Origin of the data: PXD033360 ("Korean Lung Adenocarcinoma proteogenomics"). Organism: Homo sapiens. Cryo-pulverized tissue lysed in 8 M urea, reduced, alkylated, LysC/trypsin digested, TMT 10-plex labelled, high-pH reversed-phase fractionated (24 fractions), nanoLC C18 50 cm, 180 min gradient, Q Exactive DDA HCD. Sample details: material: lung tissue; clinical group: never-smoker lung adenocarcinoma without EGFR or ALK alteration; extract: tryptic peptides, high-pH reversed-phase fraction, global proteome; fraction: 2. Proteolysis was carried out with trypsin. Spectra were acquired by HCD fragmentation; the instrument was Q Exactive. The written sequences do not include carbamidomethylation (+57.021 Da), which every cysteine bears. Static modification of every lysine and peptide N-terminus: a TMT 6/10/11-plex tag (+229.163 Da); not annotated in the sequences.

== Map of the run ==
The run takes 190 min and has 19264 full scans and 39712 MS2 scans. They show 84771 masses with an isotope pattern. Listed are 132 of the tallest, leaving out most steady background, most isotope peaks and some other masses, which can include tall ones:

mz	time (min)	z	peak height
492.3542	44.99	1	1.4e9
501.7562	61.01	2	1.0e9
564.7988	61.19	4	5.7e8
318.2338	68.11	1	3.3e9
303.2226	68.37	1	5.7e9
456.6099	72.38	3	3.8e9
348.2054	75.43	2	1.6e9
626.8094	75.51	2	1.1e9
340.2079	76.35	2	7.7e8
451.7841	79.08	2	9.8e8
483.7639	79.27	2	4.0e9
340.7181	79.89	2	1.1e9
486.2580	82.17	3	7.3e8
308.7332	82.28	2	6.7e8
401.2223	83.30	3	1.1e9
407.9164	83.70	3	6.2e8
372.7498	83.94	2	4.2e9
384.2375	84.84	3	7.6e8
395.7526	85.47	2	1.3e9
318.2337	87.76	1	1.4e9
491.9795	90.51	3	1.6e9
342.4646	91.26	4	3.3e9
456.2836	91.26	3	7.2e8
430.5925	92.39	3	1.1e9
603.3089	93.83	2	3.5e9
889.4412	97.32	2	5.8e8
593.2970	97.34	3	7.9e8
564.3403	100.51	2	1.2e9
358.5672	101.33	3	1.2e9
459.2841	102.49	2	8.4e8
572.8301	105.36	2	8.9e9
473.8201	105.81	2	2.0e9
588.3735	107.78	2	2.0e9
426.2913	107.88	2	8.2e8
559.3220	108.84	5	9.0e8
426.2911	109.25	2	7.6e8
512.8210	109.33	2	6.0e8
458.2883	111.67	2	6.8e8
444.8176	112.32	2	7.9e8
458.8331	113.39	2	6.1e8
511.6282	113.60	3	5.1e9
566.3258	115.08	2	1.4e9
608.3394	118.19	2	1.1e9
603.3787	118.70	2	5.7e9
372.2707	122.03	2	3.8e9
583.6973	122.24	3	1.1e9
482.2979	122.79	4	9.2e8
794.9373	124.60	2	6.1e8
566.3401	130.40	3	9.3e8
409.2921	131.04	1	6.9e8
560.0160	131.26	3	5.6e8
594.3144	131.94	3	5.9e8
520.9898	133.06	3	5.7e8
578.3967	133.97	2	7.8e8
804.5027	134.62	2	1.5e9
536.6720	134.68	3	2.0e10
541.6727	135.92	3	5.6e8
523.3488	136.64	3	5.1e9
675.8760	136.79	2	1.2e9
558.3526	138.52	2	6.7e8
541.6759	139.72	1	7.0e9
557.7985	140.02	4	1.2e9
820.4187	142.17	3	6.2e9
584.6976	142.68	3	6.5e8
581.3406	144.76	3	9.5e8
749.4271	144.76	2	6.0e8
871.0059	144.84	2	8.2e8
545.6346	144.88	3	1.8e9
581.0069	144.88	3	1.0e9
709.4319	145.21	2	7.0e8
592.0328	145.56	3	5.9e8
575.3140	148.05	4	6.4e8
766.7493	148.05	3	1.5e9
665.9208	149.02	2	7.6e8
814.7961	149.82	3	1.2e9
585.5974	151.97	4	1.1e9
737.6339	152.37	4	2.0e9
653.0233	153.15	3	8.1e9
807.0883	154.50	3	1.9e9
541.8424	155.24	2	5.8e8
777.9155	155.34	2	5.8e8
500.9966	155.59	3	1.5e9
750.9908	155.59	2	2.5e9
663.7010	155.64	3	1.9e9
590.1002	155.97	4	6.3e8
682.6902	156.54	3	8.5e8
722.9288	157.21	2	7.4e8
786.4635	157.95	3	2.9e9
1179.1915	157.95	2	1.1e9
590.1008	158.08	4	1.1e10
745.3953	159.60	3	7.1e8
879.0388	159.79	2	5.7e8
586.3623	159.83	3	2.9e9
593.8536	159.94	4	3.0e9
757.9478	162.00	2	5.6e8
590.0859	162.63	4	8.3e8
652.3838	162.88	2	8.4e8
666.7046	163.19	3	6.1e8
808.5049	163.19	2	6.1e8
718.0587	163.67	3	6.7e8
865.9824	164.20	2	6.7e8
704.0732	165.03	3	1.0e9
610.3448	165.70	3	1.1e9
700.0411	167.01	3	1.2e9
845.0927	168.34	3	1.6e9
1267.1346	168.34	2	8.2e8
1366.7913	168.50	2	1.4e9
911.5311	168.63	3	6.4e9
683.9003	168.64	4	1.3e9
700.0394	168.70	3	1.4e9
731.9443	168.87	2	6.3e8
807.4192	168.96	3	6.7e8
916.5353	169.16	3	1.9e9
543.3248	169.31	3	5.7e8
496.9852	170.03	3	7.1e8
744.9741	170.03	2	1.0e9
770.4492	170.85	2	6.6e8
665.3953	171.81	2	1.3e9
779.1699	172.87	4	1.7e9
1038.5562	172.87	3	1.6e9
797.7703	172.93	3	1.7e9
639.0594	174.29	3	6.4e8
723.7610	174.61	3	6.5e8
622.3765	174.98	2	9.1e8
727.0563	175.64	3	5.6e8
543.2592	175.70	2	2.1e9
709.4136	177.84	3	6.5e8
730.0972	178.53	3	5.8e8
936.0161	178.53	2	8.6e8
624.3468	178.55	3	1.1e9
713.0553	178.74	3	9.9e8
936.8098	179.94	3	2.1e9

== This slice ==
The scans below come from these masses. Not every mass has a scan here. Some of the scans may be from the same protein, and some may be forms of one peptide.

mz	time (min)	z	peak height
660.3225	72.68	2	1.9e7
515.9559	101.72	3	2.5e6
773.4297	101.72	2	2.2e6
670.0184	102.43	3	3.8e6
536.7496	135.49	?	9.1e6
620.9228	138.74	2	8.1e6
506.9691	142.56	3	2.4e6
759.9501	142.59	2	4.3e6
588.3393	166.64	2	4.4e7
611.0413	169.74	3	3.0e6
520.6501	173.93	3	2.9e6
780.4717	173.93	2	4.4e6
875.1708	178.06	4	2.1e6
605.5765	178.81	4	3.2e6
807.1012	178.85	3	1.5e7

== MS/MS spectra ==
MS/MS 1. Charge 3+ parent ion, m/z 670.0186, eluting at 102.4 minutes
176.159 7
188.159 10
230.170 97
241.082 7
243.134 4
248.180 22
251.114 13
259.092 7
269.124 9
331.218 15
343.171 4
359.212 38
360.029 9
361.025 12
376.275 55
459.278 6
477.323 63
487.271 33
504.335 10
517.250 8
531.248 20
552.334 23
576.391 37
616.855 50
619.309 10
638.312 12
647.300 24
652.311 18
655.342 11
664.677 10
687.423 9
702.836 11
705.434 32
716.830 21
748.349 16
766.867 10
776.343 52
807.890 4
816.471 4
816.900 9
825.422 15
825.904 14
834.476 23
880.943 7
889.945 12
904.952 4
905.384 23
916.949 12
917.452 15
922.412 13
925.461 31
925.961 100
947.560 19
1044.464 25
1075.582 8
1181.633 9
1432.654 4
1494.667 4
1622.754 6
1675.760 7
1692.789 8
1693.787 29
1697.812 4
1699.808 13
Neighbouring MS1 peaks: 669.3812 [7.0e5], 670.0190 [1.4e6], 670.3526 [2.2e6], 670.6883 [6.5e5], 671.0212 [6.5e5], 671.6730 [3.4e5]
Peptide: EQCEERIEEVTK
Chance of being right: 0.99
Peaks accounted for: whole tag at 230.170, EE-H2O internal at 241.082, IE internal at 243.134, EE internal at 259.092, a1 at 331.218, b1 at 359.212, y1 at 376.275, a2 at 459.278, y2 at 477.323, b2 at 487.271, b6²⁺ at 531.248, y7²⁺ at 552.334, y3 at 576.391, y8²⁺ at 616.855, a3 at 619.309, b3 at 647.300, b8²⁺ at 652.311, y4-H2O at 687.423, y4 at 705.434, b9²⁺ at 716.830, a4 at 748.349, b4 at 776.343, b11-H2O²⁺ at 807.890, y5-H2O at 816.471, y11²⁺ at 825.422, y5 at 834.476, b5 at 905.384, y6 at 947.560, b6-NH3 at 1044.464, b9 at 1432.654

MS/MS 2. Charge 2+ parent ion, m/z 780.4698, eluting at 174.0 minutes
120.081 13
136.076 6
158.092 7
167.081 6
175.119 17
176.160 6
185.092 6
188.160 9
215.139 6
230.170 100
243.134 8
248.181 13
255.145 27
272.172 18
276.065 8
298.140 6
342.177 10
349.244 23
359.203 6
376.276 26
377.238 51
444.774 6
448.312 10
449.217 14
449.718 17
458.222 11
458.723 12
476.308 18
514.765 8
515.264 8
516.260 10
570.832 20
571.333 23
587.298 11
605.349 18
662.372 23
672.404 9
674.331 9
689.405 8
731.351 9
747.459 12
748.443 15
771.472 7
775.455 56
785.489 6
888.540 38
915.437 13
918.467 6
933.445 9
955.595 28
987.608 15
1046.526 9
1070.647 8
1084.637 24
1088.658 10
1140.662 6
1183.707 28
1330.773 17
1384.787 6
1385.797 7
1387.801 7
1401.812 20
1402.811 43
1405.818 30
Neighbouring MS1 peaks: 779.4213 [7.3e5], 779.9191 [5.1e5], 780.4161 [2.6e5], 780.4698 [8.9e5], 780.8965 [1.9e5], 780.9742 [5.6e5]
Peptide: FVEGLIVTLSPR
Chance of being right: 0.99
Peaks accounted for: immonium F at 120.081, y1-NH3 at 158.092, SP-H2O internal at 167.081, y1 at 175.119, SP internal at 185.092, TL internal at 215.139, whole tag at 230.170, y2-NH3 at 255.145, y2 at 272.172, y3-NH3 at 342.177, a1 at 349.244, y3 at 359.203, b1 at 377.238, a2 at 448.312, b2 at 476.308, b3 at 605.349, b4 at 662.372, y6 at 672.404, a5 at 747.459, precursor-H2O²⁺ at 771.472, b5 at 775.455, y7 at 785.489, b6 at 888.540, y9 at 955.595, b7 at 987.608, b8-H2O at 1070.647, y10 at 1084.637, b8 at 1088.658, y11 at 1183.707

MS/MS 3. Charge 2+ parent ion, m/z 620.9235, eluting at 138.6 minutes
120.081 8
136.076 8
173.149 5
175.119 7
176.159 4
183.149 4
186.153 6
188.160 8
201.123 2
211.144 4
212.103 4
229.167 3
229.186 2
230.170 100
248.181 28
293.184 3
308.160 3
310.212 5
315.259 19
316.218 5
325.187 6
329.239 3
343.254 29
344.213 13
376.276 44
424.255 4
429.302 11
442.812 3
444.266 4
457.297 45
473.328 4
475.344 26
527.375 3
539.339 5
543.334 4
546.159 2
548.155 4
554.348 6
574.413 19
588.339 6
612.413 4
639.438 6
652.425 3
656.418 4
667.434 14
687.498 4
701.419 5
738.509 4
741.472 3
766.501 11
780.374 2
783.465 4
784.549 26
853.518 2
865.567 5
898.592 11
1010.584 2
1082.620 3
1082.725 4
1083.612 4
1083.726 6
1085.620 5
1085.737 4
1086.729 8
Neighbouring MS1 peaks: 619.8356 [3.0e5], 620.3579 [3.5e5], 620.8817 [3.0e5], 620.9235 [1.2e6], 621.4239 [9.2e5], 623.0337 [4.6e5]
Peptide: LNPIVVK
Chance of being right: 0.99
Peaks accounted for: PI-CO internal at 183.149, PI internal at 211.144, NP internal at 212.103, whole tag at 230.170, PIV internal at 310.212, a1 at 315.259, NPI internal at 325.187, b1 at 343.254, y1 at 376.276, NPIV internal at 424.255, a2 at 429.302, b2 at 457.297, y2 at 475.344, b3 at 554.348, y3 at 574.413, precursor-NH3²⁺ at 612.413, a4 at 639.438, b4 at 667.434, y4 at 687.498, a5 at 738.509, b5 at 766.501, y5 at 784.549, b6 at 865.567, y6 at 898.592

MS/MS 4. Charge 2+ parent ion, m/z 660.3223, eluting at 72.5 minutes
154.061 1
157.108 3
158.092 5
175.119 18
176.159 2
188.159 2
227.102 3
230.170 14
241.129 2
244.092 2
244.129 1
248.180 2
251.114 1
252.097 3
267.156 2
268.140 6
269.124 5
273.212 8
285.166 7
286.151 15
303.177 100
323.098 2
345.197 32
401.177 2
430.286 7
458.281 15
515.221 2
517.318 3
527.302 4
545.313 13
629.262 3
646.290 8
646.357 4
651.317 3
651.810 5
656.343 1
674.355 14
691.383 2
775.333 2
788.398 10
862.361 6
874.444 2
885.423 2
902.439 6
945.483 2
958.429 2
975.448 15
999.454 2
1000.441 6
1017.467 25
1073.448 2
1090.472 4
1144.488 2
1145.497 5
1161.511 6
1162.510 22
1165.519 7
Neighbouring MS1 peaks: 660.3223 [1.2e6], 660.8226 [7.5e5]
Peptide: DLSENNDQR
Chance of being right: 0.99
Peaks accounted for: y1-H2O at 157.108, y1-NH3 at 158.092, y1 at 175.119, whole tag at 230.170, EN internal at 244.092, y2-H2O at 285.166, y2-NH3 at 286.151, y2 at 303.177, b1 at 345.197, y3-NH3 at 401.177, a2 at 430.286, b2 at 458.281, y4-NH3 at 515.221, a3 at 517.318, b3-H2O at 527.302, b3 at 545.313, y5-NH3 at 629.262, y5 at 646.290, a4 at 646.357, precursor-H2O²⁺ at 651.317, precursor-NH3²⁺ at 651.810, b4-H2O at 656.343, b4 at 674.355, y6 at 775.333, b5 at 788.398, y7 at 862.361, a6 at 874.444, b6 at 902.439, y8-NH3 at 958.429, y8 at 975.448, b7-H2O at 999.454, b7-NH3 at 1000.441, b7 at 1017.467

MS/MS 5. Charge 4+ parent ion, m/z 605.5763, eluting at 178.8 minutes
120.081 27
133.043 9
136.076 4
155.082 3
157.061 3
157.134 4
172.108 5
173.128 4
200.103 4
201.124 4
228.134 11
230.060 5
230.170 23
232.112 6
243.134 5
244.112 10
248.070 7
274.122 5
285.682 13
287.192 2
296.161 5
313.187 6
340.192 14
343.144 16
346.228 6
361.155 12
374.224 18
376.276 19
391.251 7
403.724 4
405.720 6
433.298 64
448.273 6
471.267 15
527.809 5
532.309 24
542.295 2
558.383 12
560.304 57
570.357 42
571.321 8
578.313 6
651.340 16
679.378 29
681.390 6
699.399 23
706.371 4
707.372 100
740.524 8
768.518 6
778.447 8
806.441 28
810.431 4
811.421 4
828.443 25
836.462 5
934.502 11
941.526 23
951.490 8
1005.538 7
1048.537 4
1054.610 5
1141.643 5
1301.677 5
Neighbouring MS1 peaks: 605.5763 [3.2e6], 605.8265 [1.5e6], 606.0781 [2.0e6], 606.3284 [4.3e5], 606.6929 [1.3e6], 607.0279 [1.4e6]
Peptide: GSWFVQALCSILEEHGK
Chance of being right: 0.99
Peaks accounted for: immonium F at 120.081, immonium C(cam) at 133.043, QA-CO internal at 172.108, SI-CO internal at 173.128, QA internal at 200.103, SI internal at 201.124, VQ internal at 228.134, CS-H2O internal at 230.060, whole tag at 230.170, LE internal at 243.134, CS internal at 248.070, LC internal at 274.122, y3²⁺ at 285.682, b1 at 287.192, QAL internal at 313.187, LCS-H2O internal at 343.144, a2 at 346.228, LCS internal at 361.155, b2 at 374.224, y1 at 376.276, y5-H2O²⁺ at 405.720, y2 at 433.298, y6²⁺ at 471.267, y7²⁺ at 527.809, a3 at 532.309, b3-H2O at 542.295, b3 at 560.304, y3 at 570.357, y8²⁺ at 571.321, y9²⁺ at 651.340, a4 at 679.378, y4-H2O at 681.390, y4 at 699.399, b4 at 707.372, a5 at 778.447, b5 at 806.441, y5-H2O at 810.431, y5-NH3 at 811.421, y5 at 828.443, b6 at 934.502, y6 at 941.526, b7 at 1005.538, y7 at 1054.610, y8 at 1141.643, y9 at 1301.677

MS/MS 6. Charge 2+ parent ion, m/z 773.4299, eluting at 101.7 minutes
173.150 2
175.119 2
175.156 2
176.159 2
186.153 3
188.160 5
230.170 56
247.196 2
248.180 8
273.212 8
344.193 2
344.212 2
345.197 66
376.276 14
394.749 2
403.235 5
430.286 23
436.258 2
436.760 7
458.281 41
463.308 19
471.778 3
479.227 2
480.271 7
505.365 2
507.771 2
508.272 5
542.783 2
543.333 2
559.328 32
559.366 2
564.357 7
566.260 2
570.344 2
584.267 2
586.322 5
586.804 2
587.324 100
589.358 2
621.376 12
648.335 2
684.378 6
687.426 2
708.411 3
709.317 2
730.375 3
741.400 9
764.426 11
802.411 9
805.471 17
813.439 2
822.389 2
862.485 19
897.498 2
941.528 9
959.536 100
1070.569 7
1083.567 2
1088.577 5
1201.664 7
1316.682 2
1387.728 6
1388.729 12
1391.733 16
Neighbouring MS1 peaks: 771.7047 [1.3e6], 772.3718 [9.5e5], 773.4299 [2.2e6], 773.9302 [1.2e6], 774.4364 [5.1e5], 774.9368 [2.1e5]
Peptide: DLEPGPSGTSK
Chance of being right: 0.99
Peaks accounted for: whole tag at 230.170, b1 at 345.197, y1 at 376.276, y6²⁺ at 403.235, a2 at 430.286, b2 at 458.281, y2 at 463.308, y8²⁺ at 480.271, a3 at 559.328, y3 at 564.357, b3 at 587.324, y4 at 621.376, b4 at 684.378, y5 at 708.411, b5 at 741.400, precursor-H2O²⁺ at 764.426, y7 at 862.485, y8-H2O at 941.528, y8 at 959.536, y9-H2O at 1070.569, y9 at 1088.577, y10 at 1201.664

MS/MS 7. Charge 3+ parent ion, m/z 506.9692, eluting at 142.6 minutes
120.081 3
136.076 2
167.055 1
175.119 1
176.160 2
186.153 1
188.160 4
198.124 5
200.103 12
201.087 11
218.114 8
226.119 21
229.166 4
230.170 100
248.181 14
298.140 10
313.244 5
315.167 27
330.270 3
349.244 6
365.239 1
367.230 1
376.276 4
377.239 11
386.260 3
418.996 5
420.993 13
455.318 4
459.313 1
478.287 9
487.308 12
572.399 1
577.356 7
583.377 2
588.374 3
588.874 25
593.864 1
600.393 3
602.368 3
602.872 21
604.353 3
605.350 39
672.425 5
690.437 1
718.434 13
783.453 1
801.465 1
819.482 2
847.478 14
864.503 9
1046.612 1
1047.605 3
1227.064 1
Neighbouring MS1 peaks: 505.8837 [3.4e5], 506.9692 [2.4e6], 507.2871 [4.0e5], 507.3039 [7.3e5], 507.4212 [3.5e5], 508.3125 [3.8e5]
Peptide: FEVIEKPQA
Chance of being right: 0.99
Peaks accounted for: immonium F at 120.081, PQ-CO internal at 198.124, y2-H2O at 200.103, y2-NH3 at 201.087, y2 at 218.114, PQ internal at 226.119, whole tag at 230.170, y3-NH3 at 298.140, y3 at 315.167, a1 at 349.244, b1 at 377.239, KP internal at 455.318, EK-CO internal at 459.313, a2 at 478.287, EK internal at 487.308, a3 at 577.356, KPQ internal at 583.377, b6-H2O²⁺ at 593.864, IEK internal at 600.393, b6²⁺ at 602.872, b3 at 605.350, y4 at 672.425, a4 at 690.437, b4 at 718.434, y5-H2O at 783.453, y5 at 801.465, a5 at 819.482, b5 at 847.478

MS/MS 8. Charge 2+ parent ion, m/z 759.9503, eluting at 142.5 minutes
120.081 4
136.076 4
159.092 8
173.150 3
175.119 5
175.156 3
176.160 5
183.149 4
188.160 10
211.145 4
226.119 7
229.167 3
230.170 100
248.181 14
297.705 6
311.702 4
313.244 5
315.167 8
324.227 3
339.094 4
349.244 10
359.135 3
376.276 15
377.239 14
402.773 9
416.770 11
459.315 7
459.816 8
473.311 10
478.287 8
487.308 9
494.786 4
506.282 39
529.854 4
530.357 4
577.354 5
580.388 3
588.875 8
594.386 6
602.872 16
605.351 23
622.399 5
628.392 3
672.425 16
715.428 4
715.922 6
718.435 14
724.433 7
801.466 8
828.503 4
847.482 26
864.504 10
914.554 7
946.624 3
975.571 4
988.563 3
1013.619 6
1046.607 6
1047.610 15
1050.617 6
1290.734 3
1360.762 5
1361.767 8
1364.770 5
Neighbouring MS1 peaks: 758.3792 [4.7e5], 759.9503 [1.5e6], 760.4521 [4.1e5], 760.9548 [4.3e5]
Same neutral mass as scan 7, in a different charge state and at about the same time. Shared peaks include scan 7's b1, b3, b4, b5, b6²⁺, y3, y4 and y5.
Peptide: FEVIEKPQA
Chance of being right: 0.99
Peaks accounted for: immonium F at 120.081, whole tag at 230.170, y3 at 315.167, a1 at 349.244, b1 at 377.239, a2 at 478.287, b2 at 506.282, a3 at 577.354, b6²⁺ at 602.872, b3 at 605.351, y4 at 672.425, b8²⁺ at 715.428, b4 at 718.435, y5 at 801.466, b5 at 847.482, y6 at 914.554, y7 at 1013.619

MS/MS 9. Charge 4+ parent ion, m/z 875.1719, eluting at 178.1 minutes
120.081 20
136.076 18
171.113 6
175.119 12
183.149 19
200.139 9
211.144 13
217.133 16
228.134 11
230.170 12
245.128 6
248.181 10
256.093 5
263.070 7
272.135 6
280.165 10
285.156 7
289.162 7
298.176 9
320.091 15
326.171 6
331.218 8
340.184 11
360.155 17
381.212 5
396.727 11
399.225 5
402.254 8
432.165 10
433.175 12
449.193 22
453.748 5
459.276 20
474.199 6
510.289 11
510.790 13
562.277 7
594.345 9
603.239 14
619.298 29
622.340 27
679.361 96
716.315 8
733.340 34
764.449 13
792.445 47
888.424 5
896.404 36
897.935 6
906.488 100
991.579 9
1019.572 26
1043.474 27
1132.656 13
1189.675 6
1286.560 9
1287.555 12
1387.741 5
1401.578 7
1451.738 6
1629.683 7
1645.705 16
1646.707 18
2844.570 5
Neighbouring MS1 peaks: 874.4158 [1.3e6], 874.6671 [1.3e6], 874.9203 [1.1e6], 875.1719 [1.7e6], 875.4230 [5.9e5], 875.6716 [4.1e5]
Peptide: TAGYGINILGM(+15.99)DPLSTPFDNEFYNGLCNR picked at isotope +3
Chance of being right: 0.95
Peaks accounted for: immonium F at 120.081, immonium Y at 136.076, GI internal at 171.113, y1 at 175.119, PL-CO internal at 183.149, IN-CO internal at 200.139, PL internal at 211.144, PF-CO internal at 217.133, IN internal at 228.134, whole tag at 230.170, PF internal at 245.128, M(+15.99)D internal at 263.070, y2-NH3 at 272.135, PLS-H2O internal at 280.165, GIN internal at 285.156, y2 at 289.162, PLS internal at 298.176, GM(+15.99)D internal at 320.091, DPL internal at 326.171, b1 at 331.218, PFD internal at 360.155, PLST internal at 399.225, b2 at 402.254, y3-NH3 at 432.165, LGM(+15.99)D internal at 433.175, y3 at 449.193, b3 at 459.276, PFDN internal at 474.199, y4 at 562.277, a4 at 594.345, PFDNE internal at 603.239, y5 at 619.298, b4 at 622.340, b5 at 679.361, y6-NH3 at 716.315, y6 at 733.340, a6 at 764.449, b6 at 792.445, y7 at 896.404, b7 at 906.488, a8 at 991.579, b8 at 1019.572, y8 at 1043.474, b9 at 1132.656, b10 at 1189.675, y10 at 1286.560, y10 isotope at 1287.555, b12-CH4SO at 1387.741, y11 at 1401.578, b12 at 1451.738, y13 at 1645.705, y13 isotope at 1646.707

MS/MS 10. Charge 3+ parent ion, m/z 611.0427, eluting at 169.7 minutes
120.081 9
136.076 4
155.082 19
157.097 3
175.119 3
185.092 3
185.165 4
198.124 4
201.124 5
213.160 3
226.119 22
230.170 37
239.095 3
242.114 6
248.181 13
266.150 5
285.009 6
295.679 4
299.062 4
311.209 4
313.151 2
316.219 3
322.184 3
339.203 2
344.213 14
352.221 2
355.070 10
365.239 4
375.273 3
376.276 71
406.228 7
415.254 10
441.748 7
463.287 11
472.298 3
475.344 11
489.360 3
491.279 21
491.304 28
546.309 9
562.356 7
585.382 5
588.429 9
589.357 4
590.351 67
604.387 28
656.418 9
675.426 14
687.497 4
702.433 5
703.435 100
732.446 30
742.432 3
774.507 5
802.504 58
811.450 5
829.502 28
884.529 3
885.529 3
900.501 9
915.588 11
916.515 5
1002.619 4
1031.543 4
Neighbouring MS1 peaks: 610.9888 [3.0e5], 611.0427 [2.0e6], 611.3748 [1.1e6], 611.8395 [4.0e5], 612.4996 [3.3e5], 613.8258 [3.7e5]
Peptide: NFVLVLSPGALDK
Chance of being right: 0.99
Peaks accounted for: immonium F at 120.081, PG internal at 155.082, SP-CO internal at 157.097, SP internal at 185.092, VL-CO internal at 185.165, LS internal at 201.124, VL internal at 213.160, PGA internal at 226.119, whole tag at 230.170, SPG internal at 242.114, SPGA internal at 313.151, a1 at 316.219, PGAL internal at 339.203, b1 at 344.213, y1 at 376.276, y6²⁺ at 415.254, a2 at 463.287, b2 at 491.279, y2 at 491.304, a3 at 562.356, b3 at 590.351, y3 at 604.387, y4 at 675.426, b4 at 703.435, y5 at 732.446, a5 at 774.507, b5 at 802.504, y6 at 829.502, b6 at 915.588, b7 at 1002.619

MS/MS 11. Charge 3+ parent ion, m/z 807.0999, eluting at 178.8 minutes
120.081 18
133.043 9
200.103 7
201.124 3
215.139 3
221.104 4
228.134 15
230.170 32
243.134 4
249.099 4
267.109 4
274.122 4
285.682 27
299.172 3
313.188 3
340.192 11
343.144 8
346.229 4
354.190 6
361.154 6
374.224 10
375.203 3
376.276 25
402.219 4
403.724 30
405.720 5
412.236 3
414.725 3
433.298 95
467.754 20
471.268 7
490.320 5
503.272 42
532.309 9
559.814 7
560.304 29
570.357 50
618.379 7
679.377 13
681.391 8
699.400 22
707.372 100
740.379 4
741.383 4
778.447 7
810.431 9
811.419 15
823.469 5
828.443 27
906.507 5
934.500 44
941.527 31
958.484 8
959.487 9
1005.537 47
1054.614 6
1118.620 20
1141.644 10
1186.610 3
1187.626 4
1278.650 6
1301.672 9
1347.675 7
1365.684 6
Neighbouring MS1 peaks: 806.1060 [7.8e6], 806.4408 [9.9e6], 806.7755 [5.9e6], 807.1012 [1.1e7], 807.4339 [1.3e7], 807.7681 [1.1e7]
The same neutral mass as scan 5, in a different charge state and at about the same time. The peaks in common include that scan's y3²⁺, y4, y5, y6, y6²⁺, y7, y8 and y9.
Peptide: GSWFVQALCSILEEHGK
Chance of being right: 0.99
Peaks accounted for: immonium F at 120.081, immonium C(cam) at 133.043, QA internal at 200.103, SI internal at 201.124, LE-CO internal at 215.139, VQ internal at 228.134, whole tag at 230.170, LE internal at 243.134, EH-H2O internal at 249.099, EH internal at 267.109, LC internal at 274.122, y3²⁺ at 285.682, VQA internal at 299.172, QAL internal at 313.188, LCS-H2O internal at 343.144, a2 at 346.229, LCS internal at 361.154, b2 at 374.224, FVQ internal at 375.203, y1 at 376.276, y5-H2O²⁺ at 405.720, y5²⁺ at 414.725, y2 at 433.298, y6²⁺ at 471.268, a3 at 532.309, b3 at 560.304, y3 at 570.357, a4 at 679.377, y4-H2O at 681.391, y4 at 699.400, b4 at 707.372, y5-H2O at 810.431, y5-NH3 at 811.419, y5 at 828.443, a6 at 906.507, b6 at 934.500, y6 at 941.527, b7 at 1005.537, y7 at 1054.614, b8 at 1118.620, y8 at 1141.644, b9 at 1278.650, y9 at 1301.672, b10-H2O at 1347.675, b10 at 1365.684

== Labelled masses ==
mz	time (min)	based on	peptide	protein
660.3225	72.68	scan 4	DLSENNDQR	GOLM1
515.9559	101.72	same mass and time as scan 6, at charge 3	DLEPGPSGTSK	SYMPK
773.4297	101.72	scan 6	DLEPGPSGTSK	SYMPK
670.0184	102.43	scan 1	EQCEERIEEVTK	GOLM1
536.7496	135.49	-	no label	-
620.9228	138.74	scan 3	LNPIVVK	SYMPK
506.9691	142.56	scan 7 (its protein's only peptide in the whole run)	FEVIEKPQA	ATP5PF (rests on one peptide)
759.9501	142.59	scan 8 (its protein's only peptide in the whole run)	FEVIEKPQA	ATP5PF (rests on one peptide)
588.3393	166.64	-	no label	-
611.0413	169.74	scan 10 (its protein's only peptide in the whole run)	NFVLVLSPGALDK	SARM1 (rests on one peptide)
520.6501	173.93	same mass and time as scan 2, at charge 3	FVEGLIVTLSPR	SYMPK
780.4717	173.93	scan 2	FVEGLIVTLSPR	SYMPK
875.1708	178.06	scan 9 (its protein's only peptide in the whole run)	TAGYGINILGM(+15.99)DPLSTPFDNEFYNGLCNR picked at isotope +3	C9 (rests on one peptide)
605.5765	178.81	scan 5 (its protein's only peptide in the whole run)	GSWFVQALCSILEEHGK	CASP7 (rests on one peptide)
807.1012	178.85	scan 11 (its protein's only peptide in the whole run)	GSWFVQALCSILEEHGK	CASP7 (rests on one peptide)

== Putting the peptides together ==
- Scans 1 and 4: 2 peptides of Golgi membrane protein 1 (GOLM1, Q8NBJ4). These scans cover residues 168-179 and 189-197 of its 401 residues.
- Scans 2, 3 and 6: 3 peptides of Symplekin (SYMPK, Q92797). These scans cover residues 186-197, 374-384 and 913-919 of its 1274 residues.